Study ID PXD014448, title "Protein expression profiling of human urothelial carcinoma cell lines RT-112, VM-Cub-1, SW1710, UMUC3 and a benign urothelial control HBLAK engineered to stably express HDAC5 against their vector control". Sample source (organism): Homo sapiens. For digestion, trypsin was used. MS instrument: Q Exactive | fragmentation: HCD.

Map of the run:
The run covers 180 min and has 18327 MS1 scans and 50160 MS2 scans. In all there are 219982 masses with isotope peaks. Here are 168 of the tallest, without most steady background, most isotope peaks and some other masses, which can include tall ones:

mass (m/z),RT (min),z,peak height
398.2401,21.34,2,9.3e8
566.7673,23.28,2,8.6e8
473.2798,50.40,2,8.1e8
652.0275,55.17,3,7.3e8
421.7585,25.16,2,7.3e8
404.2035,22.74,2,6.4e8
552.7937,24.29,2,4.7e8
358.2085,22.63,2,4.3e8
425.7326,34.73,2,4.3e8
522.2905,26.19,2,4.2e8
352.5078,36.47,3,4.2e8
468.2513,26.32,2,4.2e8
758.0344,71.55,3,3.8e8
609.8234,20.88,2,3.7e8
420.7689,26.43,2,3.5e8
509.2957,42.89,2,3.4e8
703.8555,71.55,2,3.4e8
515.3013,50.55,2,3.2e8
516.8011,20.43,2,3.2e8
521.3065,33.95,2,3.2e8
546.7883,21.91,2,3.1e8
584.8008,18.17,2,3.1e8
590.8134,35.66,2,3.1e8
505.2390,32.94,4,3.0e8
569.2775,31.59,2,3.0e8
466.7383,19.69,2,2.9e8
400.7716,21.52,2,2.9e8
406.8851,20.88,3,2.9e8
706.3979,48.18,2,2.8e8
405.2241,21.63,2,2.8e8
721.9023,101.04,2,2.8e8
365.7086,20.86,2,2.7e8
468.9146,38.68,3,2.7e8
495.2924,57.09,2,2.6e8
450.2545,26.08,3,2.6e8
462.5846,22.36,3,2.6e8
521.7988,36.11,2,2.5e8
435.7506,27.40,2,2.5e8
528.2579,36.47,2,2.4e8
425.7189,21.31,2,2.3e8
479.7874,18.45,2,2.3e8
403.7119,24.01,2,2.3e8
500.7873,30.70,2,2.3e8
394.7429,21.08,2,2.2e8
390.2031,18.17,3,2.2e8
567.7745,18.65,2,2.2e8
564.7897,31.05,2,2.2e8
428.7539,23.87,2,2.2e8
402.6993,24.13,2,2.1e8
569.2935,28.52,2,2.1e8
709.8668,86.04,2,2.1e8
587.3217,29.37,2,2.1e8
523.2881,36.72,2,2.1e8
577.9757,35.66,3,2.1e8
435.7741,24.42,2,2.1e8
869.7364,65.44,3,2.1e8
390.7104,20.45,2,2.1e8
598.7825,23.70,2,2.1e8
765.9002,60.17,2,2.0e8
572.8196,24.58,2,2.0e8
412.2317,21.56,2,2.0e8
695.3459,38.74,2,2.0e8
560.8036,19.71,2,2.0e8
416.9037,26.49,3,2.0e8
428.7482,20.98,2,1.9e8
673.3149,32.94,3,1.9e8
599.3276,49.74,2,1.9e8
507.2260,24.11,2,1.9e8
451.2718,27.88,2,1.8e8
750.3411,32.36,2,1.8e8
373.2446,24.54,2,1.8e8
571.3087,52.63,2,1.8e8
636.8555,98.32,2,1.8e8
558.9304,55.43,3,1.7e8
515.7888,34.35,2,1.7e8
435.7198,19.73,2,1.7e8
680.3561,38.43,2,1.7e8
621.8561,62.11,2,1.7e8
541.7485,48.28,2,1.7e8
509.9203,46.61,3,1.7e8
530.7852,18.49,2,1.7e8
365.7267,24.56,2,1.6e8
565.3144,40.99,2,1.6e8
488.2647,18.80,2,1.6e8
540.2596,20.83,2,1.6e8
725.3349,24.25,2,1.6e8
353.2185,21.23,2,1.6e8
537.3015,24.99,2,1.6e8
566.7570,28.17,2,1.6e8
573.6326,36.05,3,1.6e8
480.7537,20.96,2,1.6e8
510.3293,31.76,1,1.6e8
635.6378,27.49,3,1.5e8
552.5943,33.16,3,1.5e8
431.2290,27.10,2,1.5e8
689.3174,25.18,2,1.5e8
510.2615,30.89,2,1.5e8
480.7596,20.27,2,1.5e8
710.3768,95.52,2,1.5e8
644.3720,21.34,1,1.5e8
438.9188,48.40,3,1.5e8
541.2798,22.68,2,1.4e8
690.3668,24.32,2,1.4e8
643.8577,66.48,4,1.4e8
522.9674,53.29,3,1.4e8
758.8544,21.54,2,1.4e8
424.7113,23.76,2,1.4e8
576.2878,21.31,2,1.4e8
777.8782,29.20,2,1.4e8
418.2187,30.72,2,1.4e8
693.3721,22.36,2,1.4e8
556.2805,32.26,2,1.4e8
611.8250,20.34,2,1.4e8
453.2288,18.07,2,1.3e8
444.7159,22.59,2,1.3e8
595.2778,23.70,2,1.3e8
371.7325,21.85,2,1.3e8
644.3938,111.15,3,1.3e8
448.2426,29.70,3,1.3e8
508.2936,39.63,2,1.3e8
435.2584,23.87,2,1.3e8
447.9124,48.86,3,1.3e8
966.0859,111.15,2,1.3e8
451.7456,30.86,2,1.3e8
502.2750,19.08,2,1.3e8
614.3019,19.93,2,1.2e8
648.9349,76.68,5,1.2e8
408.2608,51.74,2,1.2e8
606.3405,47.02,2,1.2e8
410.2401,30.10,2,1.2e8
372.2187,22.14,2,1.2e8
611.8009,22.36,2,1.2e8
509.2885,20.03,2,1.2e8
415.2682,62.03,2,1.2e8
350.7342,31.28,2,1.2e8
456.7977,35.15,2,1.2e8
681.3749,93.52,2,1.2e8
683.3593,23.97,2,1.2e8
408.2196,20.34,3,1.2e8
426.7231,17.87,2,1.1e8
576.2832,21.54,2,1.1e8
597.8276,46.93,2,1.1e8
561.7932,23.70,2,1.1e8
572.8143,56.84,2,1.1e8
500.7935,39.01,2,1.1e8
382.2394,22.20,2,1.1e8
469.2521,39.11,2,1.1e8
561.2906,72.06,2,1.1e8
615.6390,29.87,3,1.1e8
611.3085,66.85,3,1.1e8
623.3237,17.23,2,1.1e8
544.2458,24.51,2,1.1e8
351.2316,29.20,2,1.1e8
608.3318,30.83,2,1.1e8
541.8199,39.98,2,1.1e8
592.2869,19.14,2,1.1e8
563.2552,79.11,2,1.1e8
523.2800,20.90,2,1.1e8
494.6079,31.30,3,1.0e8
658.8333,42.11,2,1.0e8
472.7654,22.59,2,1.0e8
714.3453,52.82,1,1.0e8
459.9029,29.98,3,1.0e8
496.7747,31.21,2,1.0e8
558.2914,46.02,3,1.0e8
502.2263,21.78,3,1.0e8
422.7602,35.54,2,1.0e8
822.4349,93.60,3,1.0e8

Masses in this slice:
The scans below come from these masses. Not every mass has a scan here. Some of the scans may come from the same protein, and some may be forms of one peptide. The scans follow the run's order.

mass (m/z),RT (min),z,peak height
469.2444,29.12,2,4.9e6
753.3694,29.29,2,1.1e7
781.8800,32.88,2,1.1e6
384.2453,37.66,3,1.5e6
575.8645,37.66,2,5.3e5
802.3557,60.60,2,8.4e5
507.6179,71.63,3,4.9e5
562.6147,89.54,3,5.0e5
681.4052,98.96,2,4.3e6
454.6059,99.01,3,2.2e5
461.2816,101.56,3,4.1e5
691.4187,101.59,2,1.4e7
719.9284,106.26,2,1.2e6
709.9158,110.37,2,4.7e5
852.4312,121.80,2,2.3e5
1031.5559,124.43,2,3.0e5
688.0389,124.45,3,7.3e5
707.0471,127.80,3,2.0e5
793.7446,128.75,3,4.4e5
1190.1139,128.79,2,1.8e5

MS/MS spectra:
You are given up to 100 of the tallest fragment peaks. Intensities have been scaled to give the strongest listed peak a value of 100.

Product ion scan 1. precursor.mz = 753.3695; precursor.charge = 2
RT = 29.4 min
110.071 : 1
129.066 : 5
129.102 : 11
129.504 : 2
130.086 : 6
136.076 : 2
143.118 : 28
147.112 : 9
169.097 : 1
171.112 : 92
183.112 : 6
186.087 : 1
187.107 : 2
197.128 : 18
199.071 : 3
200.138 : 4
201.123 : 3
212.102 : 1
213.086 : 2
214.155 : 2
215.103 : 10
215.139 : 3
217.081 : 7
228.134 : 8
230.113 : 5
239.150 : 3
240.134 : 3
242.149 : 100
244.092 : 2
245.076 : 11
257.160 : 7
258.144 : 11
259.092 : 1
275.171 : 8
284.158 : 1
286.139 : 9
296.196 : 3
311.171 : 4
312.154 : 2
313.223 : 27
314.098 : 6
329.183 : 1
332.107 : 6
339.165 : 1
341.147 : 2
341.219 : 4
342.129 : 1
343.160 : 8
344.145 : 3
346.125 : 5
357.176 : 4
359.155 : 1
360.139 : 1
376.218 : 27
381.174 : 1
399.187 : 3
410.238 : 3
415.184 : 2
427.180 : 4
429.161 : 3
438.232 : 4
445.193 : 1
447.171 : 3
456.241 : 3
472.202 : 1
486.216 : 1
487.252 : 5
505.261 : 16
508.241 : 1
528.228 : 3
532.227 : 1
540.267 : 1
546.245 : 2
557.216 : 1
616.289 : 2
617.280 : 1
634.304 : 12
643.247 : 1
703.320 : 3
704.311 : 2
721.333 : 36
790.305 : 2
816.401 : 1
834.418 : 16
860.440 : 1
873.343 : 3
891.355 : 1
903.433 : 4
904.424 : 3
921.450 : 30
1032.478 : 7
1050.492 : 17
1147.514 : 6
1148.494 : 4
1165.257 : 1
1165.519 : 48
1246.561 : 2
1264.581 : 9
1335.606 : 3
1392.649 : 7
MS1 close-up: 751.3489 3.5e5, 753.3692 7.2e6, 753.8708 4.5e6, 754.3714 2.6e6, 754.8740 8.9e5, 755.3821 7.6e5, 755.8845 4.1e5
Plausible peptides: {"LGAVDESLSEETQK": "99%"}
Ions assigned:
129.066 int GA
129.102 y1-H2O
130.086 y1-NH3
143.118 a2
147.112 y1
171.112 b2
183.112 int SL-H2O
187.107 int VD-CO
199.071 int ES-H2O
201.123 int SL
212.102 int TQ-H2O
214.155 a3
215.103 int VD
217.081 int ES
228.134 int GAV
230.113 int TQ
242.149 b3
245.076 int DE
257.160 y2-H2O
258.144 y2-NH3
259.092 int EE
275.171 y2
286.139 int AVD
313.223 a4
314.098 int DES-H2O
332.107 int DES
341.147 int ETQ-H2O
341.219 b4
342.129 int EET-H2O
343.160 int GAVD
344.145 int VDE
346.125 int SEE
359.155 int ETQ
360.139 int EET
376.218 y3
415.184 int AVDE
438.232 b5-H2O
445.193 int DESL
447.171 int SEET
456.241 b5
487.252 y4-H2O
505.261 y4
616.289 y5-H2O
617.280 y5-NH3
634.304 y5
703.320 y6-H2O
704.311 y6-NH3
721.333 y6
816.401 y7-H2O
834.418 y7
903.433 y8-H2O
904.424 y8-NH3
921.450 y8
1032.478 y9-H2O
1050.492 y9
1147.514 y10-H2O
1148.494 y10-NH3
1165.519 y10
1264.581 y11
1392.649 y13

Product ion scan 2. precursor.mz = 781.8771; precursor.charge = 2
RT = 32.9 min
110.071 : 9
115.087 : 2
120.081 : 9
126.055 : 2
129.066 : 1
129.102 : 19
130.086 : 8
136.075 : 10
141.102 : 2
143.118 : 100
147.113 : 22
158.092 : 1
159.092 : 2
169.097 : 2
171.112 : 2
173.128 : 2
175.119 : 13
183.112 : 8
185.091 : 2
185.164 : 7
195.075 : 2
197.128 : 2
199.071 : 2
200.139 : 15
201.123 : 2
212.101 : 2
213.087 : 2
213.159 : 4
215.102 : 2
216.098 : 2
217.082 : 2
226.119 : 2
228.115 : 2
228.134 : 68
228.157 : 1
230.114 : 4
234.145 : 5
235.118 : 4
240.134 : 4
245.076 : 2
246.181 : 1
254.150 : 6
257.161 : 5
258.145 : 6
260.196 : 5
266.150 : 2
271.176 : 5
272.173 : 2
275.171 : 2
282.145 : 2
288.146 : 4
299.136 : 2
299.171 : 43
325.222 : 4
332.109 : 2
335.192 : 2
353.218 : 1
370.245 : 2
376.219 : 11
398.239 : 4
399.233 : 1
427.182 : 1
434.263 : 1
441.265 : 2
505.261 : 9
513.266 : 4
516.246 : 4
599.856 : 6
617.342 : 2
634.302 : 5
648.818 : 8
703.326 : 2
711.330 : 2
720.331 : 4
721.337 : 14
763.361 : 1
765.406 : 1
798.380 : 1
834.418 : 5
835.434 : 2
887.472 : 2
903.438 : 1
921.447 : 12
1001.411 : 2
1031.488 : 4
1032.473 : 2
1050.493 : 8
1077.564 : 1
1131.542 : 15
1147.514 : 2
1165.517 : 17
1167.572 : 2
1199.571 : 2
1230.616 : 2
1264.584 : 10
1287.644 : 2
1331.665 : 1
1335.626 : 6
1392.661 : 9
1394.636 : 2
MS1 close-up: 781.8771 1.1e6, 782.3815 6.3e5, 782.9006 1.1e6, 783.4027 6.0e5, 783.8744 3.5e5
Relative to scan 1, this peptide measures about 57.02 Da heavier. The peaks in common include scan 1's y4, y5, y6, y7, y8, y9, y10 and y11. Moved by the same mass: scan 1's b2 to 228.134, b3 to 299.171, b4 to 398.239, b5 to 513.266.
Plausible peptides: {"(cam)-LGAVDESLSEETQK": "90%"}
Ions assigned:
129.066 int GA
129.102 y1-H2O
130.086 y1-NH3
143.118 a1
147.113 y1
171.112 b1
173.128 int SL-CO
183.112 int SL-H2O
199.071 int ES-H2O
200.139 a2
201.123 int SL
212.101 int TQ-H2O
215.102 int VD
217.082 int ES
228.134 b2
230.114 int TQ
245.076 int DE
257.161 y2-H2O
258.145 y2-NH3
271.176 a3
275.171 y2
299.171 b3
332.109 int DES
370.245 a4
376.219 y3
398.239 b4
505.261 y4
513.266 b5
634.302 y5
703.326 y6-H2O
711.330 b7-H2O
721.337 y6
834.418 y7
903.438 y8-H2O
921.447 y8
1050.493 y9
1147.514 y10-H2O
1165.517 y10
1264.584 y11
1335.626 y12

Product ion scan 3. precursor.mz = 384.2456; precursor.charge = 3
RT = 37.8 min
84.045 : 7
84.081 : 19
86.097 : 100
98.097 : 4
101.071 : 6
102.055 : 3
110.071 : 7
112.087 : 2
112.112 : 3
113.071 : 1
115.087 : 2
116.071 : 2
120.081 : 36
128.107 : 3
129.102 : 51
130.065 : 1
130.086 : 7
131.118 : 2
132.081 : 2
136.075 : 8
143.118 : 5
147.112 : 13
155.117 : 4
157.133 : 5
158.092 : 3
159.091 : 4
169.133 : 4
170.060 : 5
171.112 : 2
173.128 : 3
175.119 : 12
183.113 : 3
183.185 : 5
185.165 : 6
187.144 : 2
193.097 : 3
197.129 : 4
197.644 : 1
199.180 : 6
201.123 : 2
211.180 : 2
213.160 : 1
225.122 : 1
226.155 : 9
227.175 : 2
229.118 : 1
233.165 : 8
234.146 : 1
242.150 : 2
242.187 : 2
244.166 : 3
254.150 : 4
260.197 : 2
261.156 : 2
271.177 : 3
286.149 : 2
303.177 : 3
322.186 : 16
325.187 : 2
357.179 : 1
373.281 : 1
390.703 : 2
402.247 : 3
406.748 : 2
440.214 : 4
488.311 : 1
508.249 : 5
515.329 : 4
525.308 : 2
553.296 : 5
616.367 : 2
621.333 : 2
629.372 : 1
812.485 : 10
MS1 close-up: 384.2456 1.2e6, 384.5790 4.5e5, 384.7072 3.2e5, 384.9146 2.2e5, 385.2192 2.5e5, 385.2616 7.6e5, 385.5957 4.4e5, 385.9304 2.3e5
Plausible peptides: {"LPKPVQDLIK": "99%"}
Ions assigned:
84.045 imm. Q-NH3
84.081 imm. K-NH3
86.097 imm. L/I
101.071 imm. Q
129.102 y1-H2O
130.086 y1-NH3
147.112 y1
187.144 y3++
242.187 y2-H2O
260.197 y2
325.187 int PVQ
357.179 int QDL
373.281 y3
406.748 y7++
440.214 int PVQD
488.311 y4
553.296 int PVQDL
616.367 y5
812.485 y7

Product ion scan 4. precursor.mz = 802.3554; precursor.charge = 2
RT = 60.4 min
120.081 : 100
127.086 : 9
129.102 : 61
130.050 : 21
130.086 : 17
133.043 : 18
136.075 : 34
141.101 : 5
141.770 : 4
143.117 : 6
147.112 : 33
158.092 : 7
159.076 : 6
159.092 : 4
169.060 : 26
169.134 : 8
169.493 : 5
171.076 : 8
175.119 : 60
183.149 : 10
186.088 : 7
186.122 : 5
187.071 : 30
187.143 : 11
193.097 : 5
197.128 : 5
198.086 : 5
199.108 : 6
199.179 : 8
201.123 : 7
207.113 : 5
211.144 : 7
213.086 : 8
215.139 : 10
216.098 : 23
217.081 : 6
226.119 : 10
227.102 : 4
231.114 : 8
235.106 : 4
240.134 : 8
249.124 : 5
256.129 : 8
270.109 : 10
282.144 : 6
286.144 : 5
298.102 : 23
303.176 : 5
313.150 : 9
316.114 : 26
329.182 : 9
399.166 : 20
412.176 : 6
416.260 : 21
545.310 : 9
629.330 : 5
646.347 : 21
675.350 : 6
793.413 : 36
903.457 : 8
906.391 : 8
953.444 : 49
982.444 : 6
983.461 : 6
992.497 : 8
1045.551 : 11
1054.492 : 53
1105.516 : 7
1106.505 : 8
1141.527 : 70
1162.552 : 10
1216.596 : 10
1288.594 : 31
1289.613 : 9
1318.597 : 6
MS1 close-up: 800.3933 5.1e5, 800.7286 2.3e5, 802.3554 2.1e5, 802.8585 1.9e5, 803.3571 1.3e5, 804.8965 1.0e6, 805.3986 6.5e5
Plausible peptides: {"EGEFSTC(cam)FTELQR": "99%"}
Ions assigned:
120.081 imm. F
133.043 imm. C(cam)
158.092 y1-NH3
159.076 a2
169.060 b2-H2O
175.119 y1
187.071 b2
207.113 int FS-CO
231.114 int FT-H2O
235.106 int FS
249.124 int FT
298.102 b3-H2O
303.176 y2
316.114 b3
416.260 y3
545.310 y4
629.330 y5-NH3
646.347 y5
793.413 y6
953.444 y7
1054.492 y8
1141.527 y9
1288.594 y10

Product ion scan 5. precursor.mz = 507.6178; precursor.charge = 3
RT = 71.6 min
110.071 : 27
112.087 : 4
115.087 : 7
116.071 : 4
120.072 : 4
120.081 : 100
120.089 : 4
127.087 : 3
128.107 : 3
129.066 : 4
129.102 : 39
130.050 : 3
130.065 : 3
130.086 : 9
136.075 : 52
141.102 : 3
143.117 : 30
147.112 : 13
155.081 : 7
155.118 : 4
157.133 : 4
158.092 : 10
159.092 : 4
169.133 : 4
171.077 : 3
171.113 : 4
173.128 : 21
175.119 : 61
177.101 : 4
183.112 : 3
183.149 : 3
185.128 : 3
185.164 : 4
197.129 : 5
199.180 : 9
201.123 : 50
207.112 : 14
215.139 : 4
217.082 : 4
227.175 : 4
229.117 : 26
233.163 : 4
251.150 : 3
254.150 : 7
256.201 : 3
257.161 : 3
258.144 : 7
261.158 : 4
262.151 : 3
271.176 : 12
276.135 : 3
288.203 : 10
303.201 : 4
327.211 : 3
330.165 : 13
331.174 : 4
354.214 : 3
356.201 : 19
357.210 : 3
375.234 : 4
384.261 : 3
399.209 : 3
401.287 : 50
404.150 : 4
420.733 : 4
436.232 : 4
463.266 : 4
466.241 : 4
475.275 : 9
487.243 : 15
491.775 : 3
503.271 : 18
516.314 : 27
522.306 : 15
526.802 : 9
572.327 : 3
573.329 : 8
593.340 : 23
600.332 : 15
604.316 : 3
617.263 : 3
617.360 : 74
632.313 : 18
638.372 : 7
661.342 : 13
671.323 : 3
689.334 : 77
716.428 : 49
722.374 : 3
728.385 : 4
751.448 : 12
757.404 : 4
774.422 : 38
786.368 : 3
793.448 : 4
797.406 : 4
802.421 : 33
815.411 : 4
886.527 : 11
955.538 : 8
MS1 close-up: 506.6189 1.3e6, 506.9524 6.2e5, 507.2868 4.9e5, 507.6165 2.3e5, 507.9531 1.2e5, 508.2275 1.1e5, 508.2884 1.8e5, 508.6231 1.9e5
Plausible peptides: {"(cam)-RLC(cam)LQSIAFISR": "65%", "other": "35%"}
Ions assigned:
112.087 imm. R-NH3
120.081 imm. F
158.092 y1-NH3
175.119 y1
262.151 y2
327.211 b2
375.234 y3
399.209 b6-H2O++
487.243 b3
522.306 y4
593.340 y5
600.332 b4
728.385 b5
793.448 y7
797.406 b6-H2O
815.411 b6

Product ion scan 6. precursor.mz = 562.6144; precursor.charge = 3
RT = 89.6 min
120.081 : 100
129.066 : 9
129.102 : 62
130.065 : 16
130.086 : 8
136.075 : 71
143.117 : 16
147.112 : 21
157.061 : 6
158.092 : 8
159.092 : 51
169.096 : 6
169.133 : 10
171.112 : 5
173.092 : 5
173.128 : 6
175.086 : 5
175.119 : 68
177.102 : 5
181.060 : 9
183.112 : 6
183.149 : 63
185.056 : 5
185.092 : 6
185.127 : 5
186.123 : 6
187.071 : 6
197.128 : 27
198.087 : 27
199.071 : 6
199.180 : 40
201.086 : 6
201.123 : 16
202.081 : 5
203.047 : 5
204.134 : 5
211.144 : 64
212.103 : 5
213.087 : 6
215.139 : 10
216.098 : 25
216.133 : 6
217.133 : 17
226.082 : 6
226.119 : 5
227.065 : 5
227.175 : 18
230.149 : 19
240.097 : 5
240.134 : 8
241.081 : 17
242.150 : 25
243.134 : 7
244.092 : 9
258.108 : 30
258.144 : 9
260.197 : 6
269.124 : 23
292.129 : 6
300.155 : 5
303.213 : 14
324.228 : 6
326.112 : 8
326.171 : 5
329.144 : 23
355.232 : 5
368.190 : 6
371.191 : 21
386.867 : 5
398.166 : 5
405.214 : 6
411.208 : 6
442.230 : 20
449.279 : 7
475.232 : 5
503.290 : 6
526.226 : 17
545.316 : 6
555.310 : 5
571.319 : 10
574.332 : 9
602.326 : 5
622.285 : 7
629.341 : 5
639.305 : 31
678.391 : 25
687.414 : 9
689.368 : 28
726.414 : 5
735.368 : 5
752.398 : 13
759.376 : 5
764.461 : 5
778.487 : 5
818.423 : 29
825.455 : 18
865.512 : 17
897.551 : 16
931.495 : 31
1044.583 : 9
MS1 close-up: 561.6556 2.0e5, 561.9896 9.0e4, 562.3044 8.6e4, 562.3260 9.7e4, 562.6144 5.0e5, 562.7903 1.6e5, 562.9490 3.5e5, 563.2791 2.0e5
Plausible peptides: {"NEWDPIIEWAEKR": "99%"}
Ions assigned:
158.092 y1-NH3
159.092 imm. W
175.119 y1
216.098 a2
226.082 b2-H2O
227.065 b2-NH3
244.092 b2
303.213 y2
503.290 y4
571.319 y9++
689.368 y5
931.495 y7
1044.583 y8

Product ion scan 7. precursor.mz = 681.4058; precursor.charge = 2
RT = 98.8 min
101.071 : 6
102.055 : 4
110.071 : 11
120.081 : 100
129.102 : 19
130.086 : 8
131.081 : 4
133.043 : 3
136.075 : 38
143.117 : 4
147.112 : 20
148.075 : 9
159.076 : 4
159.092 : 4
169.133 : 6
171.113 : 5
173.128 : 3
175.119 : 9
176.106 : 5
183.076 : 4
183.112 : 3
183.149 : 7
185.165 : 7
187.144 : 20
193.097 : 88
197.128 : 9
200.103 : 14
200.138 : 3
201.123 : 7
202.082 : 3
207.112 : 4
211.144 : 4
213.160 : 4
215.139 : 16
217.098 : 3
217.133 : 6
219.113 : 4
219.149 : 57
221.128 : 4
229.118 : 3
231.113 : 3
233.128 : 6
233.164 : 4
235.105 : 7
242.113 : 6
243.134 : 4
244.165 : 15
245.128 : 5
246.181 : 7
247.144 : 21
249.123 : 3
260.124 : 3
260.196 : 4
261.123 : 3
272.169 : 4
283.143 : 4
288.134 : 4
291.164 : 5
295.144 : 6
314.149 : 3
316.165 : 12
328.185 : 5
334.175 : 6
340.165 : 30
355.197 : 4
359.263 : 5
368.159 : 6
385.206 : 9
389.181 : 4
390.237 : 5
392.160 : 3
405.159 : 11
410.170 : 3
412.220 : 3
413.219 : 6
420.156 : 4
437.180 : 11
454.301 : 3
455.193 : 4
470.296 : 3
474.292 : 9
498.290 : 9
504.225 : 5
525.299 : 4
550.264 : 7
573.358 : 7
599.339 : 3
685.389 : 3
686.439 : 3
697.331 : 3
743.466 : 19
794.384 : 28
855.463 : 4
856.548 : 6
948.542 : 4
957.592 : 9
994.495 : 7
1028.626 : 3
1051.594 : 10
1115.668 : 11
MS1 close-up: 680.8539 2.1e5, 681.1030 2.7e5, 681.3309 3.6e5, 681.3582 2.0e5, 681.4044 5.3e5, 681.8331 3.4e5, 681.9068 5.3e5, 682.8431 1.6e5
Plausible peptides: {"VFSATLGLVDIVK": "99%"}
Ions assigned:
120.081 imm. F
129.102 y1-H2O
130.086 y1-NH3
147.112 y1
219.149 a2
242.113 int SAT-H2O
246.181 y2
247.144 b2
260.124 int SAT
316.165 b3-H2O
328.185 int LVD
334.175 b3
359.263 y3
385.206 int GLVD
470.296 y9-H2O++
474.292 y4
573.358 y5
686.439 y6
743.466 y7
856.548 y8
957.592 y9
1028.626 y10
1115.668 y11

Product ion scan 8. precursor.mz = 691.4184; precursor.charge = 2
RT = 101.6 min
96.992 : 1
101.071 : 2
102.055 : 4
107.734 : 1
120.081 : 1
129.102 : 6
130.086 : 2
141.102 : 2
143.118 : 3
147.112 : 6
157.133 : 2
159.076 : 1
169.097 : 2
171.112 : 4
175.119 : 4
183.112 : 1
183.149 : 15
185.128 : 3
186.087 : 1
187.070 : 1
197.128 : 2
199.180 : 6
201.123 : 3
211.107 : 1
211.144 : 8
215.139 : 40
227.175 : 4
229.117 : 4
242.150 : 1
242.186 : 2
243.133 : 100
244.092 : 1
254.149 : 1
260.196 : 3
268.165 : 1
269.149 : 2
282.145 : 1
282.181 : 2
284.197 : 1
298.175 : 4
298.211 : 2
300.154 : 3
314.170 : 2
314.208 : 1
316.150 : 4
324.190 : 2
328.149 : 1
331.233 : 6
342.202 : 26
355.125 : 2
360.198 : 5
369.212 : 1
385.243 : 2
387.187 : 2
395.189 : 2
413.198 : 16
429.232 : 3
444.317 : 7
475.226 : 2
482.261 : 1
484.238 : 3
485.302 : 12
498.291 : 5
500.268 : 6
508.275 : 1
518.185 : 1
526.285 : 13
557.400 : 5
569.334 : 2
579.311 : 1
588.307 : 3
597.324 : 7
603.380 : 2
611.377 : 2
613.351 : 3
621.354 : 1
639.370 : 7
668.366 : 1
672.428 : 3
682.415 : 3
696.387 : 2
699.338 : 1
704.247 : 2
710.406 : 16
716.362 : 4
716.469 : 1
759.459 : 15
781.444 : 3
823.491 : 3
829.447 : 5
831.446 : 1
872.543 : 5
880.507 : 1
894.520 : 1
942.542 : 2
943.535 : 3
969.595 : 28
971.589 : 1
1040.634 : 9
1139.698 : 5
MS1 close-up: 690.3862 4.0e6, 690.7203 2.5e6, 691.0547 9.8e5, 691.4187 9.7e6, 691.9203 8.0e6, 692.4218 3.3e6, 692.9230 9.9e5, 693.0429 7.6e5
Plausible peptides: {"LEVAPISDIIAIK": "99%"}
Ions assigned:
102.055 imm. E
129.102 y1-H2O
130.086 y1-NH3
141.102 int AP-CO
143.118 int VA-CO
147.112 y1
157.133 int IA-CO
169.097 int AP
171.112 int VA
183.112 int IS-H2O
183.149 int PI-CO
185.128 int IA
199.180 int II-CO
201.123 int IS
211.107 int EV-H2O
211.144 int PI
215.139 a2
227.175 int II
229.117 int EV
242.186 y2-H2O
243.133 b2
260.196 y2
268.165 int VAP
282.145 int EVA-H2O
282.181 int API
298.175 int PIS
298.211 int IIA
300.154 int EVA
314.208 a3
316.150 int ISD
324.190 b3-H2O
331.233 y3
342.202 b3
369.212 int APIS
429.232 int ISDI
444.317 y4
485.302 y9++
526.285 int PISDI
557.400 y5
639.370 int PISDII
672.428 y6
682.415 precursor-H2O++
710.406 b7
759.459 y7
872.543 y8
969.595 y9
1040.634 y10
1139.698 y11

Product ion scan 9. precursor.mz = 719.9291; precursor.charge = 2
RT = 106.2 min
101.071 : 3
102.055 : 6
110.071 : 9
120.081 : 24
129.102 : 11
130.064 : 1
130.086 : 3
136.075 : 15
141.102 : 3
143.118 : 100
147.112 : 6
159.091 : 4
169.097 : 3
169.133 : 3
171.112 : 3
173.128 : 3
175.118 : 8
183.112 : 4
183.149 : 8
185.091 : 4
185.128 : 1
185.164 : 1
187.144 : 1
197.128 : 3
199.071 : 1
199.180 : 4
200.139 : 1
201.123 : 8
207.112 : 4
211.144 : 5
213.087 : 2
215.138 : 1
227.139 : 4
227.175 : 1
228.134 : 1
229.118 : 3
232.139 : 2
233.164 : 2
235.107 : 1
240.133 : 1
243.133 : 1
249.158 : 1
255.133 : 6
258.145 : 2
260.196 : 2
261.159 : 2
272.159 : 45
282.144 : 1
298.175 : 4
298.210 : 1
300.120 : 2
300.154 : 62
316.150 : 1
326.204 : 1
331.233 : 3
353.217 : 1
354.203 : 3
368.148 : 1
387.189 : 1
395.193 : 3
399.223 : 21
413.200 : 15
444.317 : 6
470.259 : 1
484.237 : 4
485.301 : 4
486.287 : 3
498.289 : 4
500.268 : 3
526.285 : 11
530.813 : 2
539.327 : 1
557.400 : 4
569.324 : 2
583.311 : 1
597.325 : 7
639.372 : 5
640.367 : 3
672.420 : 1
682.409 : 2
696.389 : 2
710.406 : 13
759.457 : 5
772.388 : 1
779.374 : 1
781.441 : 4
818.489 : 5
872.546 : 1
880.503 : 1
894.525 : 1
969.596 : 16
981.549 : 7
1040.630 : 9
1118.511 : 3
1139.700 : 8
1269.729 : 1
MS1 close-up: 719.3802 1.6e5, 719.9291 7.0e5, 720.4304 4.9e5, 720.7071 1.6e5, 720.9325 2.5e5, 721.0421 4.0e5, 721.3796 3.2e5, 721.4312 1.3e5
Against scan 8, this peptide measures about 57.02 Da heavier. Recurring here: that scan's y5, y6, y7, y8, y9, y9++, y10 and y11. Moved by the same mass: that scan's b2 to 300.154, b3 to 399.223.
Plausible peptides: {"(cam)-LEVAPISDIIAIK": "85%", "other": "15%"}
Ions assigned:
102.055 imm. E
129.102 y1-H2O
130.086 y1-NH3
141.102 int AP-CO
143.118 a1
147.112 y1
169.097 int AP
171.112 b1
173.128 int IS-CO
183.112 int IS-H2O
183.149 int PI-CO
185.128 int IA
199.180 int II-CO
201.123 int IS
211.144 int PI
227.175 int II
229.118 int EV
260.196 y2
272.159 a2
282.144 b2-H2O
298.175 int PIS
298.210 int IIA
300.154 b2
316.150 int ISD
331.233 y3
399.223 b3
413.200 int PISD
444.317 y4
470.259 b4
485.301 y9++
526.285 int PISDI
557.400 y5
639.372 int PISDII
672.420 y6
759.457 y7
872.546 y8
969.596 y9
1040.630 y10
1139.700 y11

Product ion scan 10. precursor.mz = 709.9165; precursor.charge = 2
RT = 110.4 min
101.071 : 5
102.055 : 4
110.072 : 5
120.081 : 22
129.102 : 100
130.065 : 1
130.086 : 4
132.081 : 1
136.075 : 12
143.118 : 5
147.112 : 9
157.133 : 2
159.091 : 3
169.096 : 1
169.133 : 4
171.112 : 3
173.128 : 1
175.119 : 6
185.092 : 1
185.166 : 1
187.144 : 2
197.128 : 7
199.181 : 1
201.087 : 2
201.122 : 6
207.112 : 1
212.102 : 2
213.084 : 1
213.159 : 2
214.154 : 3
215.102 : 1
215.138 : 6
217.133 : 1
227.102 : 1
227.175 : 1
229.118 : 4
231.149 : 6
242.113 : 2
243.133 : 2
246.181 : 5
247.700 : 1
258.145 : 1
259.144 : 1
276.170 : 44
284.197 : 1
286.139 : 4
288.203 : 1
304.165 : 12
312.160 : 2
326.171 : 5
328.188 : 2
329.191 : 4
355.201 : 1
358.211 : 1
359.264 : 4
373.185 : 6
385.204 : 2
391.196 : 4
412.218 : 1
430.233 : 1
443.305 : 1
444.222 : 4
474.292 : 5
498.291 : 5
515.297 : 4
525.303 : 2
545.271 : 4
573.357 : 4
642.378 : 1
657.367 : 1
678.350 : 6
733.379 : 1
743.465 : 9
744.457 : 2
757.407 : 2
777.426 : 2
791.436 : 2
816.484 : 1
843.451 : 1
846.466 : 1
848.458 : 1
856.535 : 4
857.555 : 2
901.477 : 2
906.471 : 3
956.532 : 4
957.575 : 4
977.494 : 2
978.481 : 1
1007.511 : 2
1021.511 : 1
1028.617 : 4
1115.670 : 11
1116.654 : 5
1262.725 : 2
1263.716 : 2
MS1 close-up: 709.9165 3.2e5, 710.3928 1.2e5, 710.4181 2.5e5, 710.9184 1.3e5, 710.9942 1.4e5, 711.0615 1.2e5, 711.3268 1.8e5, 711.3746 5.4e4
Compared with scan 7, the neutral mass is about 57.02 Da heavier. Shared peaks include that scan's y2, y3, y4, y5, y7, y8, y10 and y11. Shifted by that mass: that scan's b2 to 304.165, b3 to 391.196.
Plausible peptides: {"(cam)-VFSATLGLVDIVK": "90%"}
Ions assigned:
120.081 imm. F
129.102 a1
130.086 y1-NH3
143.118 int LG-CO
147.112 y1
171.112 int LG
185.166 int LV-CO
187.144 int TL-CO
197.128 int TL-H2O
201.122 int DI-CO
213.159 int LV
215.102 int VD
215.138 int TL
229.118 int DI
246.181 y2
276.170 a2
284.197 int LGL
304.165 b2
328.188 int LVD
359.264 y3
373.185 b3-H2O
385.204 int GLVD
391.196 b3
444.222 b4-H2O
474.292 y4
545.271 b5-H2O
573.357 y5
733.379 b7
743.465 y7
846.466 b8
856.535 y8
1028.617 y10
1115.670 y11
1262.725 y12

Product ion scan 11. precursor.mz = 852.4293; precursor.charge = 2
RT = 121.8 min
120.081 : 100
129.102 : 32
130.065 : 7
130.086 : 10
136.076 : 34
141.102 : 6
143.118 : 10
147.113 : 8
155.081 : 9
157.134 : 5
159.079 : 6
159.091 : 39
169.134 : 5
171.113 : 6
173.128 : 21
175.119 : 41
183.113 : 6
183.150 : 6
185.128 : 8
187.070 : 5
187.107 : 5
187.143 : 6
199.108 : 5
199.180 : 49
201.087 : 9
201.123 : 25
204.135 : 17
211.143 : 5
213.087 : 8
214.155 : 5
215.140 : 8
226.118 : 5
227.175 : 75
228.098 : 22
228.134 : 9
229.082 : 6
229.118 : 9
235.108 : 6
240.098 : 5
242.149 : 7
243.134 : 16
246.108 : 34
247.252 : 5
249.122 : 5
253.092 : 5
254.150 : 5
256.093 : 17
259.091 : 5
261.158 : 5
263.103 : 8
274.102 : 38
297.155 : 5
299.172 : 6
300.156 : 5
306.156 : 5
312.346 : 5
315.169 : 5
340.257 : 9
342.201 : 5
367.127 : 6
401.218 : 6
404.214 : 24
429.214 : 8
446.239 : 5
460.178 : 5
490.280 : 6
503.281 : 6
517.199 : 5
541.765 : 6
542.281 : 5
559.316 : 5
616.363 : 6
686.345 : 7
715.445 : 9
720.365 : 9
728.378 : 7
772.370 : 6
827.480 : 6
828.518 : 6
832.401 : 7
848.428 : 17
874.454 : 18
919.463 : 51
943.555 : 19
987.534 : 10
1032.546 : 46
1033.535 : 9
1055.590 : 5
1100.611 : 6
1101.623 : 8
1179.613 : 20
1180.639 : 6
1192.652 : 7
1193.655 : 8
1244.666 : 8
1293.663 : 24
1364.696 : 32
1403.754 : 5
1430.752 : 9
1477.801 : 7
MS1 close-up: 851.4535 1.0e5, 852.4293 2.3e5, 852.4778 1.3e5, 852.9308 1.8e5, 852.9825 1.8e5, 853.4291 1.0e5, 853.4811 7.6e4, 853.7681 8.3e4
Plausible peptides: {"(cam)-SEWGSLLEELVAEGK": "70%", "other": "30%"}
Ions assigned:
129.102 y1-H2O
130.086 y1-NH3
147.113 y1
159.091 imm. W
187.107 y2-NH3
204.135 y2
246.108 a2
256.093 b2-H2O
274.102 b2
300.156 int VAE
315.169 y3-H2O
342.201 int ELV
404.214 y4
429.214 y8-NH3++
460.178 b3
503.281 y5
517.199 b4
616.363 y6
728.378 y7-NH3
874.454 y8
987.534 y9
1100.611 y10
1244.666 y12
1430.752 y13

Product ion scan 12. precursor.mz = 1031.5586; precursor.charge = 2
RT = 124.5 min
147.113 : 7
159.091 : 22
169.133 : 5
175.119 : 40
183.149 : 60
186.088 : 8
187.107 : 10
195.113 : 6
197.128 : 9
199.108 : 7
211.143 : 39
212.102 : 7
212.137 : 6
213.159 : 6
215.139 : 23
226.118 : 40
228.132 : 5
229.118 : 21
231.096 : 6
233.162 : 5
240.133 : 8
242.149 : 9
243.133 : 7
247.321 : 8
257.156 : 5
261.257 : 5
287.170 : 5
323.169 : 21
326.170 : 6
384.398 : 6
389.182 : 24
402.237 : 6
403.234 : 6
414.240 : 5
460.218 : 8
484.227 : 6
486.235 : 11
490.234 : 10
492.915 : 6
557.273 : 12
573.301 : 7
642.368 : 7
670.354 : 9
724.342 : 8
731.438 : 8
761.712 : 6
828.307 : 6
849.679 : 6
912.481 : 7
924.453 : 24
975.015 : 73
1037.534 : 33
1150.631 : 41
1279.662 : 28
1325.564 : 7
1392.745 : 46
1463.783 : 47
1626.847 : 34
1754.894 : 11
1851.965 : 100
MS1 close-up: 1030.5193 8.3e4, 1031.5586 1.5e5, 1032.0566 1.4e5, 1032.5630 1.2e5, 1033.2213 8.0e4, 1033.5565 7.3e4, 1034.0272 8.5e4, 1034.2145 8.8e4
Plausible peptides: {"LPPQYALELLTVYAWER": "99%"}
Ions assigned:
159.091 imm. W
175.119 y1
183.149 a2
195.113 int PP
197.128 int LT-H2O
211.143 b2
215.139 int LT
226.118 int PQ
243.133 int LE
323.169 int PPQ
389.182 int PQY
460.218 int PQYA
486.235 int PPQY
490.234 y3
557.273 int PPQYA
573.301 int PQYAL
670.354 b6
724.342 y5
912.481 b8
924.453 y7
975.015 y16++
1037.534 y8
1150.631 y9
1279.662 y10
1392.745 y11
1463.783 y12
1626.847 y13
1754.894 y14
1851.965 y15

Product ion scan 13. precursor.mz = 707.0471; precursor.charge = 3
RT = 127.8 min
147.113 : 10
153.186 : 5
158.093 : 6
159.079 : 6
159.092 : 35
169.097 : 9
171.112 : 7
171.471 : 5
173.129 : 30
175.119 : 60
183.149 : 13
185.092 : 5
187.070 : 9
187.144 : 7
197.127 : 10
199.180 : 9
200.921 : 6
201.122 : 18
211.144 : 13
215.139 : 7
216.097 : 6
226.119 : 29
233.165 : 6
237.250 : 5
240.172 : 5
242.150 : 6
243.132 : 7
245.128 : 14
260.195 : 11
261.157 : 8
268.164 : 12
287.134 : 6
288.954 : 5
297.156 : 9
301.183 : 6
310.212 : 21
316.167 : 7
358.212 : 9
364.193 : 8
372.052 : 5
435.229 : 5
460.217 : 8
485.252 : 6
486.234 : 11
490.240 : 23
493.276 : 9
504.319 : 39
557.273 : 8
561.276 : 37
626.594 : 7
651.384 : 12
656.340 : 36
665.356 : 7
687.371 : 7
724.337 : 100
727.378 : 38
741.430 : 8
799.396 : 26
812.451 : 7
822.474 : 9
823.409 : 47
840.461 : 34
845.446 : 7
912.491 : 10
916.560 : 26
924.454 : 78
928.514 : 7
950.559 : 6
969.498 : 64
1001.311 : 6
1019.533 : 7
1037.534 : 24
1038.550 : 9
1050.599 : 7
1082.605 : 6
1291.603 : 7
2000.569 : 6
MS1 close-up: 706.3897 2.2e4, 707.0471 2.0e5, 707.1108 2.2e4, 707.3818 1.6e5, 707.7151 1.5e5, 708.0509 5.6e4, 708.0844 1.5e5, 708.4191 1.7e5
Against scan 12, this peptide measures about 57.02 Da heavier. Recurring here: that scan's y1, y3, y5, y7 and y8. Shifted by that mass: that scan's b2 to 268.164, b6 to 727.378, b8 to 969.498.
Plausible peptides: {"(cam)-LPPQYALELLTVYAWER": "85%", "other": "15%"}
Ions assigned:
158.093 y1-NH3
159.092 imm. W
171.112 b1
173.129 int TV-CO
175.119 y1
187.144 int LT-CO
197.127 int LT-H2O
201.122 int TV
215.139 int LT
226.119 int PQ
240.172 a2
243.132 int LE
268.164 b2
287.134 y2-NH3
460.217 int PQYA
486.234 int PPQY
490.240 y3
493.276 b4
557.273 int PPQYA
561.276 y4
656.340 b5
724.337 y5
727.378 b6
823.409 y6
840.461 b7
924.454 y7
969.498 b8
1019.533 y8-H2O
1037.534 y8

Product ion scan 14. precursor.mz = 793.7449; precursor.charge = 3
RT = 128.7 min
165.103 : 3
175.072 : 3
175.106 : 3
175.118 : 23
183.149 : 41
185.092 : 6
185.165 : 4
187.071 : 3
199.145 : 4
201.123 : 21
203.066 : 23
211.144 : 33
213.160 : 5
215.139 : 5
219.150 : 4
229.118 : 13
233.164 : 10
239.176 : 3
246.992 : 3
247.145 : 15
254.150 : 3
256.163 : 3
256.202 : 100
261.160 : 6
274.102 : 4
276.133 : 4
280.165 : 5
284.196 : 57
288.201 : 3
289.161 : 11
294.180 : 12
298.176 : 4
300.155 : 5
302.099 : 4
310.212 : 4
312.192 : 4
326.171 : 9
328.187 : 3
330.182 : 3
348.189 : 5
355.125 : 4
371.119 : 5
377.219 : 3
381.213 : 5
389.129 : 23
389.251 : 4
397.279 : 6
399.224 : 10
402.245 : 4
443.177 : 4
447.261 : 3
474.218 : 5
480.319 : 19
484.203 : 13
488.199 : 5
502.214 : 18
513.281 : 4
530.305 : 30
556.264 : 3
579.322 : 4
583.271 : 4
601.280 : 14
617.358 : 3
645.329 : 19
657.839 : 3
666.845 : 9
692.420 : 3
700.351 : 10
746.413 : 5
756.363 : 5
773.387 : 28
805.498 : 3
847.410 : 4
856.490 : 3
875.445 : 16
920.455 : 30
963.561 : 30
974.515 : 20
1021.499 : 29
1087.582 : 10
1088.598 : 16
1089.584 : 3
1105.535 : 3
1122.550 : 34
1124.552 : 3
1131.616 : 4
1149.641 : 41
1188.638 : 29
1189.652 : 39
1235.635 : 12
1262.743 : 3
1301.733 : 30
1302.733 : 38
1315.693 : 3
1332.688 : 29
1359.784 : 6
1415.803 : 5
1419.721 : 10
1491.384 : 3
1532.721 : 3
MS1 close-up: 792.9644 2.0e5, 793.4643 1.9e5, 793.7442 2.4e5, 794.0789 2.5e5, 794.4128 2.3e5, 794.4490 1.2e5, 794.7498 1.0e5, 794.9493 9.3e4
Plausible peptides: {"SDADLVVFLSPLTTFQDQLNR": "99%"}
Ions assigned:
175.072 a2
175.118 y1
203.066 b2
274.102 b3
280.165 int LSP-H2O
289.161 y2
294.180 int PLT-H2O
298.176 int LSP
300.155 int ADL
302.099 int DAD
312.192 int PLT
328.187 int DLV
330.182 int FLS-H2O
348.189 int FLS
371.119 b4-H2O
389.129 b4
399.224 int ADLV
402.245 y3
447.261 int VFLS
474.218 a5
484.203 b5-H2O
502.214 b5
513.281 y4-NH3
530.305 y4
583.271 b6-H2O
601.280 b6
645.329 y5
657.839 y11-H2O++
666.845 y11++
700.351 b7
756.363 y6-NH3
773.387 y6
847.410 b8
920.455 y7
1021.499 y8
1122.550 y9
1235.635 y10
1332.688 y11
1419.721 y12

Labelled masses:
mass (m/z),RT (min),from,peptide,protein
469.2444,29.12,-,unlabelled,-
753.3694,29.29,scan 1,LGAVDESLSEETQK,ERO1A
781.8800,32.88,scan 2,(cam)-LGAVDESLSEETQK,ERO1A
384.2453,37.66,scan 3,LPKPVQDLIK,PARP1
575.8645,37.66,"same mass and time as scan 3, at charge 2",LPKPVQDLIK,PARP1
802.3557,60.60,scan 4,EGEFSTC(cam)FTELQR,OAS1
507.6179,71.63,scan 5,(cam)-RLC(cam)LQSIAFISR (uncertain),"TMEM33, if the peptide is right"
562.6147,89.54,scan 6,NEWDPIIEWAEKR,ATPAF2
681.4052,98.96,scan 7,VFSATLGLVDIVK,PARP1
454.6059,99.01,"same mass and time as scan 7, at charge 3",VFSATLGLVDIVK,PARP1
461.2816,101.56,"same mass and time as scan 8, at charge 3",LEVAPISDIIAIK,ETFA
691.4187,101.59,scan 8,LEVAPISDIIAIK,ETFA
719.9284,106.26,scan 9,(cam)-LEVAPISDIIAIK,ETFA
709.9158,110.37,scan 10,(cam)-VFSATLGLVDIVK,PARP1
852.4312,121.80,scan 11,(cam)-SEWGSLLEELVAEGK (uncertain),"PFKL, if the peptide is right"
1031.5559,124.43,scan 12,LPPQYALELLTVYAWER,OAS1
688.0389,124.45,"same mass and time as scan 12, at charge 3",LPPQYALELLTVYAWER,OAS1
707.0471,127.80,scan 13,(cam)-LPPQYALELLTVYAWER,OAS1
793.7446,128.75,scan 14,SDADLVVFLSPLTTFQDQLNR,OAS1
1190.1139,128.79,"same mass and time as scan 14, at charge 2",SDADLVVFLSPLTTFQDQLNR,OAS1

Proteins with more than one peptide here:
- Scans 3, 7 and 10: 2 peptides of Poly [ADP-ribose] polymerase 1 (PARP1, P09874). These scans cover residues 552-564 and 665-674 of its 1014 residues.
- Scans 4, 12, 13 and 14: 3 peptides of 2'-5'-oligoadenylate synthase 1 (OAS1, P00973). These scans cover residues 74-94, 183-195 and 226-242 of its 400 residues.